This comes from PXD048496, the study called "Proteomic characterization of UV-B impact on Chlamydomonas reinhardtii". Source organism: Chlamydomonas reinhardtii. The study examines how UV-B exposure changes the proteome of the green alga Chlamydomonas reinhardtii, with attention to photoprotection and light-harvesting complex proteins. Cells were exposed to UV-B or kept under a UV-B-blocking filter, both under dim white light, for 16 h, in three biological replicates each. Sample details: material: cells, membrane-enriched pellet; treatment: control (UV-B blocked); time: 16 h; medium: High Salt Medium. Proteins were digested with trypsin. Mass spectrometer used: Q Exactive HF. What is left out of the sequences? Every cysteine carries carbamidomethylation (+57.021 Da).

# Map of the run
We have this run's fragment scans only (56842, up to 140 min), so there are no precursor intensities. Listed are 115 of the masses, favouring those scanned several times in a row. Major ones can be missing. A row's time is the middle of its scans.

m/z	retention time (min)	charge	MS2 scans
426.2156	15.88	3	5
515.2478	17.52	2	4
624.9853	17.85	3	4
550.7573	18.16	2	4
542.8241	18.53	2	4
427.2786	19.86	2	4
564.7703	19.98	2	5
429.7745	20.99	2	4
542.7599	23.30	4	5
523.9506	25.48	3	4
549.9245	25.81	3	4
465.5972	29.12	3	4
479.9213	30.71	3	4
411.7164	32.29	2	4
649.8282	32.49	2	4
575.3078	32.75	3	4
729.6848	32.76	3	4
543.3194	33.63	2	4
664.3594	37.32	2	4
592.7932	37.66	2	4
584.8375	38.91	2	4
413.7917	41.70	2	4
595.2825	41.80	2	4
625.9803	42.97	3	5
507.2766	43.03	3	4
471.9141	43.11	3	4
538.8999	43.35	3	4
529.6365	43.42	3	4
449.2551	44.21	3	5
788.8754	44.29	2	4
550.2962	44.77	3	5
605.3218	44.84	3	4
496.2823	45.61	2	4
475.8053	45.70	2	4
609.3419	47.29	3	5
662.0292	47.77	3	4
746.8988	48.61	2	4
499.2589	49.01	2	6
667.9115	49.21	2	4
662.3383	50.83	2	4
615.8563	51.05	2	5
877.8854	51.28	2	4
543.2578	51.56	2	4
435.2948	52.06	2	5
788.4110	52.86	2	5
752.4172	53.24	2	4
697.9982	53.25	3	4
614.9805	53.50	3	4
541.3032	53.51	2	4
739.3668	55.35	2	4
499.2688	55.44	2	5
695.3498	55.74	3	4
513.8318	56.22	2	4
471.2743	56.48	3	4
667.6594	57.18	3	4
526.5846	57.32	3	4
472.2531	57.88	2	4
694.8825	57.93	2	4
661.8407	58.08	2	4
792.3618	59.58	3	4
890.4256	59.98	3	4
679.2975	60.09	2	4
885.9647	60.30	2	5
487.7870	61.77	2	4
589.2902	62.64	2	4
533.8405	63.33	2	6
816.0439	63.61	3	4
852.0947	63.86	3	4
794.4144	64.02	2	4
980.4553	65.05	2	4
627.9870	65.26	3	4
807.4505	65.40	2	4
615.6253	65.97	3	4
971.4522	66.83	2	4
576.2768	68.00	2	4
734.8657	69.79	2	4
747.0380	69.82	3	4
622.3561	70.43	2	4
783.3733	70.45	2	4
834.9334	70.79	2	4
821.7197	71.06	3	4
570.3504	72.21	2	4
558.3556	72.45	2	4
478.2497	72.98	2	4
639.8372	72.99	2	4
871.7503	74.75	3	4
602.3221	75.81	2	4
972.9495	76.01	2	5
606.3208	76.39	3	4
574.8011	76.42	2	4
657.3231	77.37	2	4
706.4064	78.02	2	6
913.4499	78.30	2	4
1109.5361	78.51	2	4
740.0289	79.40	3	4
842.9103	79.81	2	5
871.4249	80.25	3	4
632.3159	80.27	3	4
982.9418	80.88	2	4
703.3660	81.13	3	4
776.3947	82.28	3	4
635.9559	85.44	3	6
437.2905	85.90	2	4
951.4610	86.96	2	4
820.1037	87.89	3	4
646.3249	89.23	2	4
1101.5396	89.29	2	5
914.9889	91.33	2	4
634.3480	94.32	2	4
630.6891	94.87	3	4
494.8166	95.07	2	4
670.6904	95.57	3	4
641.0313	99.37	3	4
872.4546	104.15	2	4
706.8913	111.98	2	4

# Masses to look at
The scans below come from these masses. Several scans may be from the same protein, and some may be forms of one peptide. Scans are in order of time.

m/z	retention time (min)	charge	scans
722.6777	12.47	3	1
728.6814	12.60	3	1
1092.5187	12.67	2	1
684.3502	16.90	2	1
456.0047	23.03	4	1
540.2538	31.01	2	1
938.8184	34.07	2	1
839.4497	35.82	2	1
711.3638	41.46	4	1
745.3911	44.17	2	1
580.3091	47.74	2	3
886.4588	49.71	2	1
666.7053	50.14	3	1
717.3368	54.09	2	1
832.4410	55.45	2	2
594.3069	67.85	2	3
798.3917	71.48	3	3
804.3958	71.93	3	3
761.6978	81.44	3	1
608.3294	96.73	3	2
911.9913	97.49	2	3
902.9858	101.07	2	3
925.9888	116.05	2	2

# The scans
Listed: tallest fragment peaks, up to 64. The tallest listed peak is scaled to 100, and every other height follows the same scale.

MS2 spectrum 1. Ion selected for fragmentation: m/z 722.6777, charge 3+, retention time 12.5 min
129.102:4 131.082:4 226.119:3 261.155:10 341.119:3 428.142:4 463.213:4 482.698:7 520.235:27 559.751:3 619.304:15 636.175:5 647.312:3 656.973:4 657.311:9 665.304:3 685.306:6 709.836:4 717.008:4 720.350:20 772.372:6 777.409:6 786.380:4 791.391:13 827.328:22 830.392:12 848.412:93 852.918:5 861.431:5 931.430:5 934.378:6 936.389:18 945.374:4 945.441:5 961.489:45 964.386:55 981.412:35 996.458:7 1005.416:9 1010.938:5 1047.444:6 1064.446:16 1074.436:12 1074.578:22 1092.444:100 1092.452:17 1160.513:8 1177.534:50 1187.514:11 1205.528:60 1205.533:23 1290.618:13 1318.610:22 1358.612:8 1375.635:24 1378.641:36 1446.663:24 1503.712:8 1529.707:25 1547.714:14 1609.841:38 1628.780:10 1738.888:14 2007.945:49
Marked peaks: y2 +NK (261.155), y2²⁺ (131.082), y4 +SD (463.213), y5 +G (520.235), y6 +V (619.304), y7 +T (720.350), y8 +A (791.391), y9 +G (848.412), y10 +I (961.489), y11 +L (1074.578), y16 (1609.841), y17 +E (1738.888), y20 +D(-h2o)GD (2007.945), b5 (428.142), b9 (827.328), b10 +H (964.386), b10²⁺ (482.698), b11 +Q (1092.444), b12 +L (1205.528), b13 +I (1318.610), b14 +G (1375.635), b15 +A (1446.663), b16 +T (1547.714), y1-H2O (129.102), y9-H2O (830.392), y17-NH3²⁺ (861.431), b11-H2O (1074.436), b12-H2O (1187.514), b14-NH3 (1358.612), b16-H2O (1529.707), b17-H2O (1628.780), a10 (936.389), a11 (1064.446), a12 (1177.534), a13 (1290.618), p-NH3³⁺ (717.008)
Leading candidate: SAD(-h2o)GDEGGRHQLIGATVGSDNK (doubtful, 35%); alternatively SADGD(-h2o)EGGRHQLIGATVGSDNK (doubtful, 35%); alternatively S(-h2o)ADGDEGGRHQLIGATVGSDNK (doubtful, 15%)
These differ only in where the modification sits.
From: Oxygen-evolving enhancer protein 2, chloroplastic (PSBP, P11471)

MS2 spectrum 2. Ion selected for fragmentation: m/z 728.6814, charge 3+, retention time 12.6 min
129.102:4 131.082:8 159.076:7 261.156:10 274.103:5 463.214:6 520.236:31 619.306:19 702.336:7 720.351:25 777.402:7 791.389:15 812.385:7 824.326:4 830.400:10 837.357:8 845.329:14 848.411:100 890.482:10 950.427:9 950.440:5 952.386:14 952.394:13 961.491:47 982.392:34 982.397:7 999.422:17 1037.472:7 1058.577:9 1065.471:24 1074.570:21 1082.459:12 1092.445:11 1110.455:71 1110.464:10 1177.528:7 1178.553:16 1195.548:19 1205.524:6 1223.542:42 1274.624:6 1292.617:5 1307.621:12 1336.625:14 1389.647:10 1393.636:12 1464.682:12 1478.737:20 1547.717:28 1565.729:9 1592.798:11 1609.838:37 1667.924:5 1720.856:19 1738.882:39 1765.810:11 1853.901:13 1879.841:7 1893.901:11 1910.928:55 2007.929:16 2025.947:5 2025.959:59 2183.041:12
Marked peaks: y2 +NK (261.156), y2²⁺ (131.082), y4 +SD (463.214), y5 +G (520.236), y6 +V (619.306), y7 +T (720.351), y8 +A (791.389), y9 +G (848.411), y10 +I (961.491), y11 +L (1074.570), y16 (1609.838), y17 +E (1738.882), y18 +D (1853.901), y19 +G (1910.928), y20 +D (2025.959), b2 +SA (159.076), b3 +D (274.103), b10 (982.397), b11 +Q (1110.455), b12 +L (1223.542), b13 +I (1336.625), b14 +G (1393.636), b15 +A (1464.682), b16 +T (1565.729), y1-H2O (129.102), y7-H2O (702.336), y9-H2O (830.400), y19-NH3 (1893.901), b11-H2O (1092.445), b12-H2O (1205.524), b16-H2O (1547.717), a11 (1082.459), a12 (1195.548)
Leading candidate: SADGDEGGRHQLIGATVGSDNK (confident, 99%)
From: Oxygen-evolving enhancer protein 2, chloroplastic (PSBP, P11471)

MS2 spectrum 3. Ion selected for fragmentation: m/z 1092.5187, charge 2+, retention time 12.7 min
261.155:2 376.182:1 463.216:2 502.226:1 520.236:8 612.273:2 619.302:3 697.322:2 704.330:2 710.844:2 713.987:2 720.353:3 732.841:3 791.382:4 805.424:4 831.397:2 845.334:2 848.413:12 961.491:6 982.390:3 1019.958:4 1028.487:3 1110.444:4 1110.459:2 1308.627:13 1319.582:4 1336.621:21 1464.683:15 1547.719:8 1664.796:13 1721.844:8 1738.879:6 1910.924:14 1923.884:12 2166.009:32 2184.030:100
The same neutral mass as scan 2, in a different charge state and at about the same time. Recurring here: that scan's y5, y6, y7, y8, y9, y10, y17 and y19.
Marked peaks: y2 +NK (261.155), y3 +D (376.182), y4 +S (463.216), y5 +G (520.236), y6 +V (619.302), y7 +T (720.353), y8 +A (791.382), y9 +G (848.413), y10 +I (961.491), y16²⁺ (805.424), y17 +E (1738.879), y19 +GD (1910.924), b9 (845.334), b10 +H (982.390), b11 +Q (1110.459), b12²⁺ +L (612.273), b13 +I (1336.621), b14²⁺ +G (697.322), b15 +A (1464.683), b15²⁺ (732.841), b17 +TV (1664.796), b18 +G (1721.844), b20 +SD (1923.884), y5-H2O (502.226), b13-NH3 (1319.582), b16-H2O (1547.719), a13 (1308.627), p (2184.030)
Leading candidate: SADGDEGGRHQLIGATVGSDNK (confident, 99%)
From: Oxygen-evolving enhancer protein 2, chloroplastic (PSBP, P11471)

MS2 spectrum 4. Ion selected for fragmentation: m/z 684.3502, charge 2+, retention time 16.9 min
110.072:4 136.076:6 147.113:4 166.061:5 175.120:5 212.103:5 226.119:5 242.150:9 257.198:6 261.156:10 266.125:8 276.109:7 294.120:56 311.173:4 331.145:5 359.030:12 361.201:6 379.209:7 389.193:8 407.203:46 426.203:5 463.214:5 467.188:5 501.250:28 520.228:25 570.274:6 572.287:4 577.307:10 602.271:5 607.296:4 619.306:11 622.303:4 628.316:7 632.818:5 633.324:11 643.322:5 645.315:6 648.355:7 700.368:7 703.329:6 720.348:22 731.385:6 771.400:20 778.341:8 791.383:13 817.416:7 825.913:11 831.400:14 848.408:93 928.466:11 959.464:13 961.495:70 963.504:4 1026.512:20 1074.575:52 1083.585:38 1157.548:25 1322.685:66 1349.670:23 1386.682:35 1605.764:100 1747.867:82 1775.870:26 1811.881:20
Relative to scan 2, this peptide measures about 816.34 Da lighter. The peaks in common include scan 2's y4, y5, y6, y7, y8, y9, y10 and y11. Moved by the same mass: scan 2's b10 to 166.061 (b1 here), b11 to 294.120 (b2 here), b12 to 407.203 (b3 here), b14 to 577.307 (b5 here), b15 to 648.355 (b6 here).
Marked peaks: y1 +K (147.113), y2 +N (261.156), y4 +SD (463.214), y5 +G (520.228), y6 +V (619.306), y7 +T (720.348), y8 +A (791.383), y9 +G (848.408), y10 +I (961.495), y11 +L (1074.575), b1 +(fo)-H (166.061), b2 +Q (294.120), b3 +L (407.203), b5 +IG (577.307), b6 +A (648.355), y6-NH3 (602.271), y7-NH3 (703.329), b2-H2O (276.109), b3-H2O (389.193), b7-H2O (731.385), a2 (266.125), a3 (379.209), internal-QL (242.150), imm H (110.072)
Leading candidate: (fo)-HQLIGATVGSDNK (fairly confident, 90%)
From: Oxygen-evolving enhancer protein 2, chloroplastic (PSBP, P11471)

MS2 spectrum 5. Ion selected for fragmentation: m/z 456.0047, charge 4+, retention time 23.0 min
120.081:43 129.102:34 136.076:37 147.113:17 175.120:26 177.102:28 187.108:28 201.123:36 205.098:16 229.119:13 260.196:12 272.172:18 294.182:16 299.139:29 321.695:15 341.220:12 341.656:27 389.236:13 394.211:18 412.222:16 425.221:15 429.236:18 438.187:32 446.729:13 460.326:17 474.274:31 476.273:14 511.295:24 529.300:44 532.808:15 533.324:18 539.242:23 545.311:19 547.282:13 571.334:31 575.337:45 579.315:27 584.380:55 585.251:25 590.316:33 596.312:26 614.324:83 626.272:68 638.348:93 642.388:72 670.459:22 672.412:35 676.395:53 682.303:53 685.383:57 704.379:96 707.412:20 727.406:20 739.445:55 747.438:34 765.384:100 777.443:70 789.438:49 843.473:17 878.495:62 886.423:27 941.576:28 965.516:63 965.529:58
Marked peaks: y1 +K (147.113), y4 +KKG (460.326), y6 +TD (676.395), y7 +T (777.443), y8 +T (878.495), y9 +S (965.529), y10²⁺ +V (532.808), y11²⁺ +D (590.316), b2 +VS (187.108), b6 (529.300), b7 +L (642.388), y1-H2O (129.102), y12-NH3²⁺ (638.348), b6-H2O (511.295), internal-SLLD (429.236)
Leading candidate: VSAASLLDVSTTTDKKGK (confident, 99%)
From: Oxygen-evolving enhancer protein 2, chloroplastic (PSBP, P11471)

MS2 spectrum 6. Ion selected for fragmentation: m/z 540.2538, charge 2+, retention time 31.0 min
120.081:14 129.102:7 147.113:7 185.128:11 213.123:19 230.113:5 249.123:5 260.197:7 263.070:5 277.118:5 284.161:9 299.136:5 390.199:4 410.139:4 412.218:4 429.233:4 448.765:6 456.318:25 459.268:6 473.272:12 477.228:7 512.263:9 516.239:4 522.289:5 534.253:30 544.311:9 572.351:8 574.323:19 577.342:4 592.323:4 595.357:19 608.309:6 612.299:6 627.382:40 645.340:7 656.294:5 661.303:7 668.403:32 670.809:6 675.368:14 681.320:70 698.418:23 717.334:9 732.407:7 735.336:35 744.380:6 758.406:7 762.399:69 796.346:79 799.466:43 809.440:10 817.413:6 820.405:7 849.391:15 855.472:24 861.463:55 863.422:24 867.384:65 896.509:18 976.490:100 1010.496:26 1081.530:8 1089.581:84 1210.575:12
Marked peaks: y1 +K (147.113), y3 +QD (390.199), y4 +S (477.228), y5 +G (534.253), y6 +F (681.320), y7 +D (796.346), y8 +A (867.384), b2 +(fo)-AI (213.123), b3 +A (284.161), y1-H2O (129.102), y5-H2O (516.239), a2 (185.128), imm F (120.081)
Leading candidate: (fo)-AIADFGSQDK (leaning, 80%)
From: Oxygen-evolving enhancer protein 2, chloroplastic (PSBP, P11471), if the peptide is right

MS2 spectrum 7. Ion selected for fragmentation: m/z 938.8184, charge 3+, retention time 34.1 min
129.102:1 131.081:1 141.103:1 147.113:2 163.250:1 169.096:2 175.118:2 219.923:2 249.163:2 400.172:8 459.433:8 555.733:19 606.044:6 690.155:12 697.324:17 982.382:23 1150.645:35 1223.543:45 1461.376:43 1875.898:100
Relative to scan 3, the neutral mass is about 630.41 Da heavier. Recurring here: scan 3's b10 and b14²⁺. Shifted by that mass: that scan's y5 to 1150.645 (y10 here).
Marked peaks: y1 +K (147.113), y10 (1150.645), b10 (982.382), b11²⁺ +Q (555.733), b12 +L (1223.543), b14²⁺ +IG (697.324), y1-H2O (129.102), a2 (131.081)
Leading candidate: SADGDEGGRHQLIGATVGSDNKLYIIK (tentative, 60%)
From: Oxygen-evolving enhancer protein 2, chloroplastic (PSBP, P11471), if the peptide is right

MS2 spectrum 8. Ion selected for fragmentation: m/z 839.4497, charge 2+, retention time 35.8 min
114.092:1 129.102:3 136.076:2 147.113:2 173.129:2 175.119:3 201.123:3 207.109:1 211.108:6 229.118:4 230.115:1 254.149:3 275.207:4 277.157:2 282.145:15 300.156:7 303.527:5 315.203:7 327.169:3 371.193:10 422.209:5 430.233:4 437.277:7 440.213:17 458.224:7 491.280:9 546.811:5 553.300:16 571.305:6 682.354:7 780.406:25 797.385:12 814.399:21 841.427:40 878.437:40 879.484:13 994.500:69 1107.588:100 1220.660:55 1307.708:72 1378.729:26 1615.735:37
Marked peaks: y1 +K (147.113), y2 +K (275.207), y4 +TD (491.280), y7 +STT (780.406), y8 +V (879.484), y9 +D (994.500), y10 +L (1107.588), y11 +L (1220.660), y12 +S (1307.708), y13 +A (1378.729), b2 +(ac)-VS (229.118), b3 +A (300.156), b4 +A (371.193), b5 +S (458.224), b6 +L (571.305), y1-H2O (129.102), b2-H2O (211.108), b3-H2O (282.145), b5-H2O (440.213), b6-H2O (553.300), a1 (114.092), a2 (201.123), internal-SAA (230.115)
Leading candidate: (ac)-VSAASLLDVSTTTDKK (fairly confident, 85%)
From: Oxygen-evolving enhancer protein 2, chloroplastic (PSBP, P11471)

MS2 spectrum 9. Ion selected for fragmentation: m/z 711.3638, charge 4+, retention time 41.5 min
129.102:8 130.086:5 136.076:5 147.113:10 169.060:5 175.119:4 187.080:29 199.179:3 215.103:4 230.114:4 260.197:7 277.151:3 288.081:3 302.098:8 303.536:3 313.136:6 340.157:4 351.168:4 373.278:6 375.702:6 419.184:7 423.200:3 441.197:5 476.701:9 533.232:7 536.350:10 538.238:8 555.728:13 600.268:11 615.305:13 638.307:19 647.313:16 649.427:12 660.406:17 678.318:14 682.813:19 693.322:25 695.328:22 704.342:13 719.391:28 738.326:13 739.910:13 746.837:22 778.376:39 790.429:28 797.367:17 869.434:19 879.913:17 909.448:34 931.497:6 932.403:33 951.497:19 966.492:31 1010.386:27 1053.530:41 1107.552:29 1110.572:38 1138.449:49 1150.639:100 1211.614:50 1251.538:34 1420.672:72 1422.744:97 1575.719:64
Marked peaks: y1 +K (147.113), y2 +I (260.197), y3 +I (373.278), y4 +Y (536.350), y5 +L (649.427), y10 (1150.639), y14²⁺ (739.910), y22³⁺ (790.429), b3 +(fo)-SAD (302.098), b10 (1010.386), b11 +Q (1138.449), b12 +L (1251.538), b13²⁺ +I (682.813), b15²⁺ +GA (746.837), b16²⁺ +T (797.367), y1-H2O (129.102), y1-NH3 (130.086), b2-H2O (169.060), b15-NH3²⁺ (738.326), b16-H2O (1575.719), internal-GAT (230.114), internal-DGD (288.081), imm Y (136.076)
Leading candidate: (fo)-SADGDEGGRHQLIGATVGSDNKLYIIK (fairly confident, 90%)
From: Oxygen-evolving enhancer protein 2, chloroplastic (PSBP, P11471)

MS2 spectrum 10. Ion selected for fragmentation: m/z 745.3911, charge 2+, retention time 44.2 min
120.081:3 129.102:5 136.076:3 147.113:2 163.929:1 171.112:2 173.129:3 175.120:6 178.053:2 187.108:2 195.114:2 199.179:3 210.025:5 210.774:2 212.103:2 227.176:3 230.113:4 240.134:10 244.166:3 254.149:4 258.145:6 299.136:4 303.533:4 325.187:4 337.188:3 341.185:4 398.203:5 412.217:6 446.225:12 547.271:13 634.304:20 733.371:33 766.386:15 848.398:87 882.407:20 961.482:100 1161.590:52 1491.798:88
Compared with scan 5, this peptide measures about 331.22 Da lighter. Recurring here: scan 5's b2 and y1. Moved by the same mass: that scan's y7 to 446.225 (y4 here), y8 to 547.271 (y5 here), y9 to 634.304 (y6 here).
Marked peaks: y1 +K (147.113), y4 +TTD(-h2o) (446.225), y5 +T (547.271), y6 +S (634.304), y7 +V (733.371), y8 +D (848.398), y9 +L (961.482), y11 +SL (1161.590), b2 +VS (187.108), b3 +A (258.145), y1-H2O (129.102), b3-H2O (240.134), b5-H2O (398.203), internal-LL-CO (199.179), internal-SAA-H2O (212.103), internal-LL (227.176), internal-SAA (230.113)
Leading candidate: VSAASLLDVSTTTD(-h2o)K (tentative, 60%); alternatively VSAASLLDVSTT(-h2o)TDK (doubtful, 15%); alternatively VSAASLLDVSTTT(-h2o)DK (doubtful, 15%)
These differ only in where the modification sits.
From: Oxygen-evolving enhancer protein 2, chloroplastic (PSBP, P11471)

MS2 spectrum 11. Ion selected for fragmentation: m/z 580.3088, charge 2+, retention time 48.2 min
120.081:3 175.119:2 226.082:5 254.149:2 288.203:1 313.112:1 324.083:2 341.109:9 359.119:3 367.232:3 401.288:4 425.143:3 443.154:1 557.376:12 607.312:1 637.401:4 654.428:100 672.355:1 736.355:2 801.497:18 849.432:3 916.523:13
Marked peaks: y1 +R (175.119), y2 +L (288.203), y3 +I (401.288), y5 +GV (557.376), y6 +P (654.428), y7 +F (801.497), y8 +D (916.523), b3 +END (359.119), y6-NH3 (637.401), b2-H2O (226.082), b3-H2O (341.109), internal-PGV (254.149), internal-PGVI (367.232), imm F (120.081)
Leading candidate: ENDFPGVILR (confident, 99%)
From: Oxygen-evolving enhancer protein 2, chloroplastic (PSBP, P11471)

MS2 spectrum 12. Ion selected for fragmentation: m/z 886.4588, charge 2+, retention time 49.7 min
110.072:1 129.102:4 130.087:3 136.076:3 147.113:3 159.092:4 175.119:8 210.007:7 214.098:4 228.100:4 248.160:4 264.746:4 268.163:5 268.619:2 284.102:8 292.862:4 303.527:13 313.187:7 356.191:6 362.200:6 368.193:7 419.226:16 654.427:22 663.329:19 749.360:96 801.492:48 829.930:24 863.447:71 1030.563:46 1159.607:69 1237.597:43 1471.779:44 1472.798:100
Relative to scan 11, this peptide measures about 612.30 Da heavier. The peaks in common include scan 11's y1, y6 and y7.
Marked peaks: y1 +R (175.119), y6 (654.427), y7 +F (801.492), y9 +ND (1030.563), y10 +E (1159.607), y13 +PSK (1471.779), b2-NH3 (284.102), internal-PSK (313.187), imm W (159.092)
Leading candidate: WNPSKENDFPGVILR (fairly confident, 90%)
From: Oxygen-evolving enhancer protein 2, chloroplastic (PSBP, P11471)

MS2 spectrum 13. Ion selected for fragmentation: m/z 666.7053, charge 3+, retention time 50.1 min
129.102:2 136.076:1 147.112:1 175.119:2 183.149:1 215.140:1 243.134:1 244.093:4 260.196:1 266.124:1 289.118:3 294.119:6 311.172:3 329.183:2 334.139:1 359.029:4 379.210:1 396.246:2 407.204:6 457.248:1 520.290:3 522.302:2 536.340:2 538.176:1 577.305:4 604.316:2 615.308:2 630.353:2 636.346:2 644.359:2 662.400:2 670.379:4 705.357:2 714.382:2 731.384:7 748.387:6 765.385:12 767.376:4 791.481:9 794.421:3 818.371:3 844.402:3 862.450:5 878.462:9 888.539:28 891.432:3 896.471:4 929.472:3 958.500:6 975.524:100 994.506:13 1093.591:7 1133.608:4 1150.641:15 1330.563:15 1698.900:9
Marked peaks: y1 +K (147.112), y2 +I (260.196), y4 +YI (536.340), y10 (1150.641), b2 +(fo)-HQ (294.119), b3 +L (407.204), b4 +I (520.290), b5 +G (577.305), y1-H2O (129.102), y10-NH3 (1133.608), b7-H2O (731.384), a2 (266.124), a3 (379.210), imm Y (136.076)
Leading candidate: (fo)-HQLIGATVGSDNKLYIIK (doubtful, 35%)
From: Oxygen-evolving enhancer protein 2, chloroplastic (PSBP, P11471), if the peptide is right

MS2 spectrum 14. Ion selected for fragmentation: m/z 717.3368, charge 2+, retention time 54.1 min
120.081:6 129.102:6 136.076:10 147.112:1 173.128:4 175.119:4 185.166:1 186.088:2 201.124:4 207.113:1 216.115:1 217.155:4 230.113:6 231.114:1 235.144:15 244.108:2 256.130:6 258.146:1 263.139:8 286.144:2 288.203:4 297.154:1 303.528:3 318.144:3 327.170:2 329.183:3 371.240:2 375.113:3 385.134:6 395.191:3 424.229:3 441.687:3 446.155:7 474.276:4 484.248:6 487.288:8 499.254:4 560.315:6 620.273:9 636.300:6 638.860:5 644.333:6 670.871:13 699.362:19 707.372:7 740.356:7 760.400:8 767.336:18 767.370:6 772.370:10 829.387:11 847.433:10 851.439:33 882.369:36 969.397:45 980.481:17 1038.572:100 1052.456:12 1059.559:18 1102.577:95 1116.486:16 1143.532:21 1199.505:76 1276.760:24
Marked peaks: y2 +VV (217.155), b2 +KE (258.146), b3 +A (329.183), b6 +M(diox)GA (620.273), b7 +F (767.336), b8 +D (882.369), b8²⁺ (441.687), b9 +S (969.397), b10 +F (1116.486), b11-H2O (1199.505), imm F (120.081)
Leading candidate: KEAM(diox)GAFDSFTVV (fairly confident, 90%)
From: Oxygen-evolving enhancer protein 2, chloroplastic (PSBP, P11471)

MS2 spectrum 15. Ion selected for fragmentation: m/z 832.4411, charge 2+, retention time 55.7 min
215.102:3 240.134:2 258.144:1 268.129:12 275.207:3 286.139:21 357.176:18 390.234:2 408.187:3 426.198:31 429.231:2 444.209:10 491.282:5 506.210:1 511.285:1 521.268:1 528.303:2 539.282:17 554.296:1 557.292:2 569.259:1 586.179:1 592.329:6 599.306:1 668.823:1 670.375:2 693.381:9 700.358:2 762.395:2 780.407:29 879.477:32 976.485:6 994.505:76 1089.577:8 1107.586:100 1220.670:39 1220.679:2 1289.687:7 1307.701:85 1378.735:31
Compared with scan 8, this peptide measures about 14.02 Da lighter. The peaks in common include that scan's y4, y7, y8, y9, y10, y11, y12 and y13. Moved by the same mass: that scan's b2 to 215.102, b3 to 286.139, b4 to 357.176, b5 to 444.209, b6 to 557.292.
Marked peaks: y2 +KK (275.207), y3 +D (390.234), y4 +T (491.282), y5 +T (592.329), y6 +T (693.381), y7 +S (780.407), y8 +V (879.477), y9 +D (994.505), y10 +L (1107.586), y10²⁺ (554.296), y11 +L (1220.670), y12 +S (1307.701), y13 +A (1378.735), b2 +(fo)-VS (215.102), b3 +A (286.139), b4 +A (357.176), b5 +S (444.209), b6 +L (557.292), b7 +L (670.375), y7-H2O (762.395), y9-H2O (976.485), y10-H2O (1089.577), y12-H2O (1289.687), b3-H2O (268.129), b5-H2O (426.198), b6-H2O (539.282), a3 (258.144), internal-SLLD (429.231)
Leading candidate: (fo)-VSAASLLDVSTTTDKK (fairly confident, 90%)
From: Oxygen-evolving enhancer protein 2, chloroplastic (PSBP, P11471)

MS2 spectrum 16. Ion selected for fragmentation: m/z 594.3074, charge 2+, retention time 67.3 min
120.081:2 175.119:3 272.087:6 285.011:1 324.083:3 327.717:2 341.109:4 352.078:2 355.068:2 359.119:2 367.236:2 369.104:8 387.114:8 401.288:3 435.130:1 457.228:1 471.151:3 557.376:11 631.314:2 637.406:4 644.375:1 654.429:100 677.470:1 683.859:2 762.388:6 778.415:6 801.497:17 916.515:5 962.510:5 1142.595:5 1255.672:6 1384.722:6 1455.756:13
Compared with scan 11, this peptide measures about 28.00 Da heavier. The peaks in common include scan 11's y1, y3, y5, y6, y7 and y8. Moved by the same mass: that scan's b3 to 387.114.
Marked peaks: y1 +R (175.119), y3 +IL (401.288), y5 +GV (557.376), y6 +P (654.429), y6²⁺ (327.717), y7 +F (801.497), y8 +D (916.515), b2 +(fo)-EN (272.087), b3 +D (387.114), y6-NH3 (637.406), b3-H2O (369.104), a3 (359.119), internal-PGVI (367.236), imm F (120.081)
Leading candidate: (fo)-ENDFPGVILR (fairly confident, 85%)
From: Oxygen-evolving enhancer protein 2, chloroplastic (PSBP, P11471)

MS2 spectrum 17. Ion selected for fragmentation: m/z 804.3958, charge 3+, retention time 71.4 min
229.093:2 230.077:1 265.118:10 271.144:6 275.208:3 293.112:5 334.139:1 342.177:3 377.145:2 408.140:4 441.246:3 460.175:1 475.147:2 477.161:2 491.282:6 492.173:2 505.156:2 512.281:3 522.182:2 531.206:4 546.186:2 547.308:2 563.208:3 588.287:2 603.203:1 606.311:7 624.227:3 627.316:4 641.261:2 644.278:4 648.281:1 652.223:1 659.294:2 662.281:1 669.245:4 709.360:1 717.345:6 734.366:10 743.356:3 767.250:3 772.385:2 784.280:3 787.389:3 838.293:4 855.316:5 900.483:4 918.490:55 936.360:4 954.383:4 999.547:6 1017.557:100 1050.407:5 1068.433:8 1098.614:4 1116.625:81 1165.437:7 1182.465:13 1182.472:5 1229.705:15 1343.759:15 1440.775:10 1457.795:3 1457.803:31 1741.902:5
Marked peaks: y2 +KK (275.208), y4 +TD (491.282), y5 +D (606.311), y6 +Q (734.366), y8 +IA (918.490), y9 +V (1017.557), y10 +V (1116.625), y11 +L (1229.705), y12 +N (1343.759), y13 +N (1457.795), b2 +YE (293.112), b3 +D (408.140), b4 +N (522.182), b5 +F (669.245), b6 +D (784.280), b7 +A (855.316), b8 +V (954.383), b9 +N (1068.433), b10 +N (1182.472), y6-NH3 (717.345), y7-H2O (787.389), y8-H2O (900.483), y9-H2O (999.547), y10-H2O (1098.614), y13-NH3 (1440.775), b4-NH3 (505.156), b5-NH3 (652.223), b6-NH3 (767.250), b7-NH3 (838.293), b9-H2O (1050.407), b10-NH3 (1165.437), a2 (265.118), internal-NN (229.093), internal-DN (230.077), internal-FDA (334.139), internal-NNL (342.177), internal-DNF (377.145), internal-VNNL (441.246), internal-DNFD (492.173)
Leading candidate: YEDNFDAVNNLVVIAQDTDKK (confident, 99%)
From: Oxygen-evolving enhancer protein 2, chloroplastic (PSBP, P11471)

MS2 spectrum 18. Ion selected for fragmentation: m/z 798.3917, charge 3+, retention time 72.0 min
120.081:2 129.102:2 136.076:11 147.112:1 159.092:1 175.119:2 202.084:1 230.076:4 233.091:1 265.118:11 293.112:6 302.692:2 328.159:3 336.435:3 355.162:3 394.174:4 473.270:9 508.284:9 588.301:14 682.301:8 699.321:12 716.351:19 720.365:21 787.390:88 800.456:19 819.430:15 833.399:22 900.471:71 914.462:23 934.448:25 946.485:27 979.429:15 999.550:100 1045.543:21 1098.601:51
Marked peaks: y1 +K (147.112), y4 +TD(-h2o)K (473.270), y5 +D (588.301), y6 +Q (716.351), y7 +A (787.390), y8 +I (900.471), y9 +V (999.550), y10 +V (1098.601), b2 +YE (293.112), y1-H2O (129.102), y6-NH3 (699.321), a2 (265.118), internal-DN (230.076), internal-VNN (328.159), imm F (120.081), imm Y (136.076)
Leading candidate: YEDNFDAVNNLVVIAQDTD(-h2o)KK (doubtful, 30%); alternatively YEDNFDAVNNLVVIAQDT(-h2o)DKK (doubtful, 5%)
These differ only in where the modification sits.
From: Oxygen-evolving enhancer protein 2, chloroplastic (PSBP, P11471), if the peptide is right

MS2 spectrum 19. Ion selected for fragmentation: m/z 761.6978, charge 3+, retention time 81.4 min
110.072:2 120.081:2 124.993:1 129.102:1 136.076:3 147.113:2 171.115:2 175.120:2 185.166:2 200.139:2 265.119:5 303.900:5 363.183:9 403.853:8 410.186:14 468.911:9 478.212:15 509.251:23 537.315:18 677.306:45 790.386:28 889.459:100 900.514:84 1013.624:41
Relative to scan 17, this peptide measures about 128.09 Da lighter. Shifted by that mass: that scan's y2 to 147.113 (y1 here), y4 to 363.183 (y3 here), y5 to 478.212 (y4 here), y8 to 790.386 (y7 here), y9 to 889.459 (y8 here).
Marked peaks: y1 +K (147.113), y3 +TD (363.183), y4 +D (478.212), y6 +AQ (677.306), y7 +I (790.386), y8 +V (889.459), y1-H2O (129.102), a2 (265.119), imm F (120.081), imm Y (136.076)
Leading candidate: YEDNFDAVNNLVVIAQDTDK (fairly confident, 90%)
From: Oxygen-evolving enhancer protein 2, chloroplastic (PSBP, P11471)

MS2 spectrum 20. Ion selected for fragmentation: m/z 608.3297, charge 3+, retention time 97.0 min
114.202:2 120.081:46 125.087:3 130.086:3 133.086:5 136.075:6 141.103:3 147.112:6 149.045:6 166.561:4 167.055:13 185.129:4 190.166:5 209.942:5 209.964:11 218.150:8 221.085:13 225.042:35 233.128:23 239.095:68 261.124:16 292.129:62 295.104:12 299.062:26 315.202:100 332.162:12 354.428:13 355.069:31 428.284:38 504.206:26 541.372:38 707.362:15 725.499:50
Marked peaks: y1 +K (147.112), y2 +A (218.150), y3 +P (315.202), y4 +L (428.284), y5 +L (541.372), y7 +AL (725.499), b3 +SGF (292.129), y1-NH3 (130.086), internal-AL (185.129), internal-PY-CO (233.128), internal-PY (261.124), internal-PYA (332.162), internal-PYAGD (504.206), imm F (120.081), imm Y (136.075)
Leading candidate: SGFVPYAGDGFALLLPAK (fairly confident, 90%)
From: Oxygen-evolving enhancer protein 2, chloroplastic (PSBP, P11471)

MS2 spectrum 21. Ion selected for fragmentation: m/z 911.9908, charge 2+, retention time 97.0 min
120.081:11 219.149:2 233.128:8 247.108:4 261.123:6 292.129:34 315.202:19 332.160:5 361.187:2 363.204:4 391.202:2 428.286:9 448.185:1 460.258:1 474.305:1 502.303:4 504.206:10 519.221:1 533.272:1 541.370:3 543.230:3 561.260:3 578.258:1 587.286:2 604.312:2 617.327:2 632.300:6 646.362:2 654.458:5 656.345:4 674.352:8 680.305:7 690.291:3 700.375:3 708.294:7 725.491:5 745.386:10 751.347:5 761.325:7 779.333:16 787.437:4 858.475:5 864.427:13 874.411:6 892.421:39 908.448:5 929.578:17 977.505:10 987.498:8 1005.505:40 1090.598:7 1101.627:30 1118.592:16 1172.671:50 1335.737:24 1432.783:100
The same neutral mass as scan 20, in a different charge state and at about the same time. Recurring here: that scan's b3, y3, y4, y5 and y7.
Marked peaks: y3 +PAK (315.202), y4 +L (428.286), y5 +L (541.370), y6 +L (654.458), y7 +A (725.491), y9 +GF (929.578), y11 +GD (1101.627), y12 +A (1172.671), y13 +Y (1335.737), y14 +P (1432.783), b3 +SGF (292.129), b4 +V (391.202), a4 (363.204), internal-PY-CO (233.128), internal-PY (261.123), internal-PYA (332.160), internal-PYAGD (504.206), imm F (120.081)
Leading candidate: SGFVPYAGDGFALLLPAK (confident, 99%)
From: Oxygen-evolving enhancer protein 2, chloroplastic (PSBP, P11471)

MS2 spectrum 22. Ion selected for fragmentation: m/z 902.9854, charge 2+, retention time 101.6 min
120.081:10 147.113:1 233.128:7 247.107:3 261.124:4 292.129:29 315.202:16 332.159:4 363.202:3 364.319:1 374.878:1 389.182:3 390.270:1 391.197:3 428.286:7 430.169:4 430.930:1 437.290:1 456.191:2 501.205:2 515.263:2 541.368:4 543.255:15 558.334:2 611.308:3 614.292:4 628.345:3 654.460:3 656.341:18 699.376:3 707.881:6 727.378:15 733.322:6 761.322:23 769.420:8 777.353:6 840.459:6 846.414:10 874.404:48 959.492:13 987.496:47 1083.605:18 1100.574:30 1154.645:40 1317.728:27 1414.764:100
Compared with scan 21, this peptide measures about 18.01 Da lighter. Shared peaks include scan 21's b3, b4, y3, y4, y5 and y6. Moved by the same mass: scan 21's y11 to 1083.605, y12 to 1154.645, y13 to 1317.728, y14 to 1414.764.
Marked peaks: y1 +K (147.113), y3 +PA (315.202), y4 +L (428.286), y5 +L (541.368), y6 +L (654.460), y11 (1083.605), y12 +A (1154.645), y13 +Y (1317.728), y14 +P (1414.764), y14²⁺ (707.881), b3 +SGF (292.129), b4 +V (391.197), y14-NH3²⁺ (699.376), a4 (363.202), internal-PY-CO (233.128), internal-PY (261.124), internal-PYA (332.159), internal-PYAG (389.182), imm F (120.081)
Leading candidate: SGFVPYAGD(-h2o)GFALLLPAK (fairly confident, 85%)
From: Oxygen-evolving enhancer protein 2, chloroplastic (PSBP, P11471)

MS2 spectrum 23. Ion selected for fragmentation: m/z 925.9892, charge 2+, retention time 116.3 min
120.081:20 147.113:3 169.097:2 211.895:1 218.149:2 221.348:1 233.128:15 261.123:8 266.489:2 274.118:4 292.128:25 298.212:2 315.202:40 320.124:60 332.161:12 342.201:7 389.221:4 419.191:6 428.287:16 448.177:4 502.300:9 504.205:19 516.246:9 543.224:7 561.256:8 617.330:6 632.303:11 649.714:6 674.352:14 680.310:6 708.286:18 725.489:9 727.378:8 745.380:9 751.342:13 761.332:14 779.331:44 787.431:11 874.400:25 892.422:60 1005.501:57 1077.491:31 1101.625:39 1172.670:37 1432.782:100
Relative to scan 20, this peptide measures about 28.00 Da heavier. Recurring here: that scan's y1, y2, y3, y4 and y7. Moved by the same mass: scan 20's b3 to 320.124.
Marked peaks: y1 +K (147.113), y2 +A (218.149), y3 +P (315.202), y4 +L (428.287), y7 +ALL (725.489), y11 (1101.625), y12 +A (1172.670), y14 +PY (1432.782), b3 +(fo)-SGF (320.124), b4 +V (419.191), b5 +P (516.246), a3 (292.128), internal-PA (169.097), internal-PY-CO (233.128), internal-PY (261.123), internal-ALL (298.212), internal-PYA (332.161), internal-GFAL (389.221), internal-PYAGD (504.205), imm F (120.081)
Leading candidate: (fo)-SGFVPYAGDGFALLLPAK (leaning, 80%)
From: Oxygen-evolving enhancer protein 2, chloroplastic (PSBP, P11471), if the peptide is right

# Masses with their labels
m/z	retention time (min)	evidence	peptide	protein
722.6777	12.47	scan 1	SAD(-h2o)GDEGGRHQLIGATVGSDNK (site uncertain)	PSBP
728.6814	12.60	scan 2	SADGDEGGRHQLIGATVGSDNK	PSBP
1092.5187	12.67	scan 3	SADGDEGGRHQLIGATVGSDNK	PSBP
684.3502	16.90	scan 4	(fo)-HQLIGATVGSDNK	PSBP
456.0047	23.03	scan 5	VSAASLLDVSTTTDKKGK	PSBP
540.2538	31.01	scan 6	(fo)-AIADFGSQDK (uncertain)	PSBP, if the peptide is right
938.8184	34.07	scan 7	SADGDEGGRHQLIGATVGSDNKLYIIK (uncertain)	PSBP, if the peptide is right
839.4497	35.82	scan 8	(ac)-VSAASLLDVSTTTDKK	PSBP
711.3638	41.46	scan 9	(fo)-SADGDEGGRHQLIGATVGSDNKLYIIK	PSBP
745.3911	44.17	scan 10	VSAASLLDVSTTTD(-h2o)K (site uncertain)	PSBP
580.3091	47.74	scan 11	ENDFPGVILR	PSBP
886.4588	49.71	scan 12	WNPSKENDFPGVILR	PSBP
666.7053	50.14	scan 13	(fo)-HQLIGATVGSDNKLYIIK (only a guess)	PSBP, if the peptide is right
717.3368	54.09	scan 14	KEAM(diox)GAFDSFTVV	PSBP
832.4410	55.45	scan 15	(fo)-VSAASLLDVSTTTDKK	PSBP
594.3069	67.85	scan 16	(fo)-ENDFPGVILR	PSBP
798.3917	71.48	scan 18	YEDNFDAVNNLVVIAQDTD(-h2o)KK (only a guess)	PSBP, if the peptide is right
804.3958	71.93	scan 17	YEDNFDAVNNLVVIAQDTDKK	PSBP
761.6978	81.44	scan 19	YEDNFDAVNNLVVIAQDTDK	PSBP
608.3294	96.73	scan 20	SGFVPYAGDGFALLLPAK	PSBP
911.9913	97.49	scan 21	SGFVPYAGDGFALLLPAK	PSBP
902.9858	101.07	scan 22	SGFVPYAGD(-h2o)GFALLLPAK	PSBP
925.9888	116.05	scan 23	(fo)-SGFVPYAGDGFALLLPAK (uncertain)	PSBP, if the peptide is right

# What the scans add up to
- Scans 1, 2, 3, 4, 5, 8, 9, 10, 11, 12, 14, 15, 16, 17, 19, 20, 21 and 22: 12 peptides of Oxygen-evolving enhancer protein 2, chloroplastic (PSBP, P11471). These scans cover residues 73-126, 165-182, 193-219 and 233-245 of its 245 residues. Scans 6, 7, 13, 18 and 23 may belong here too.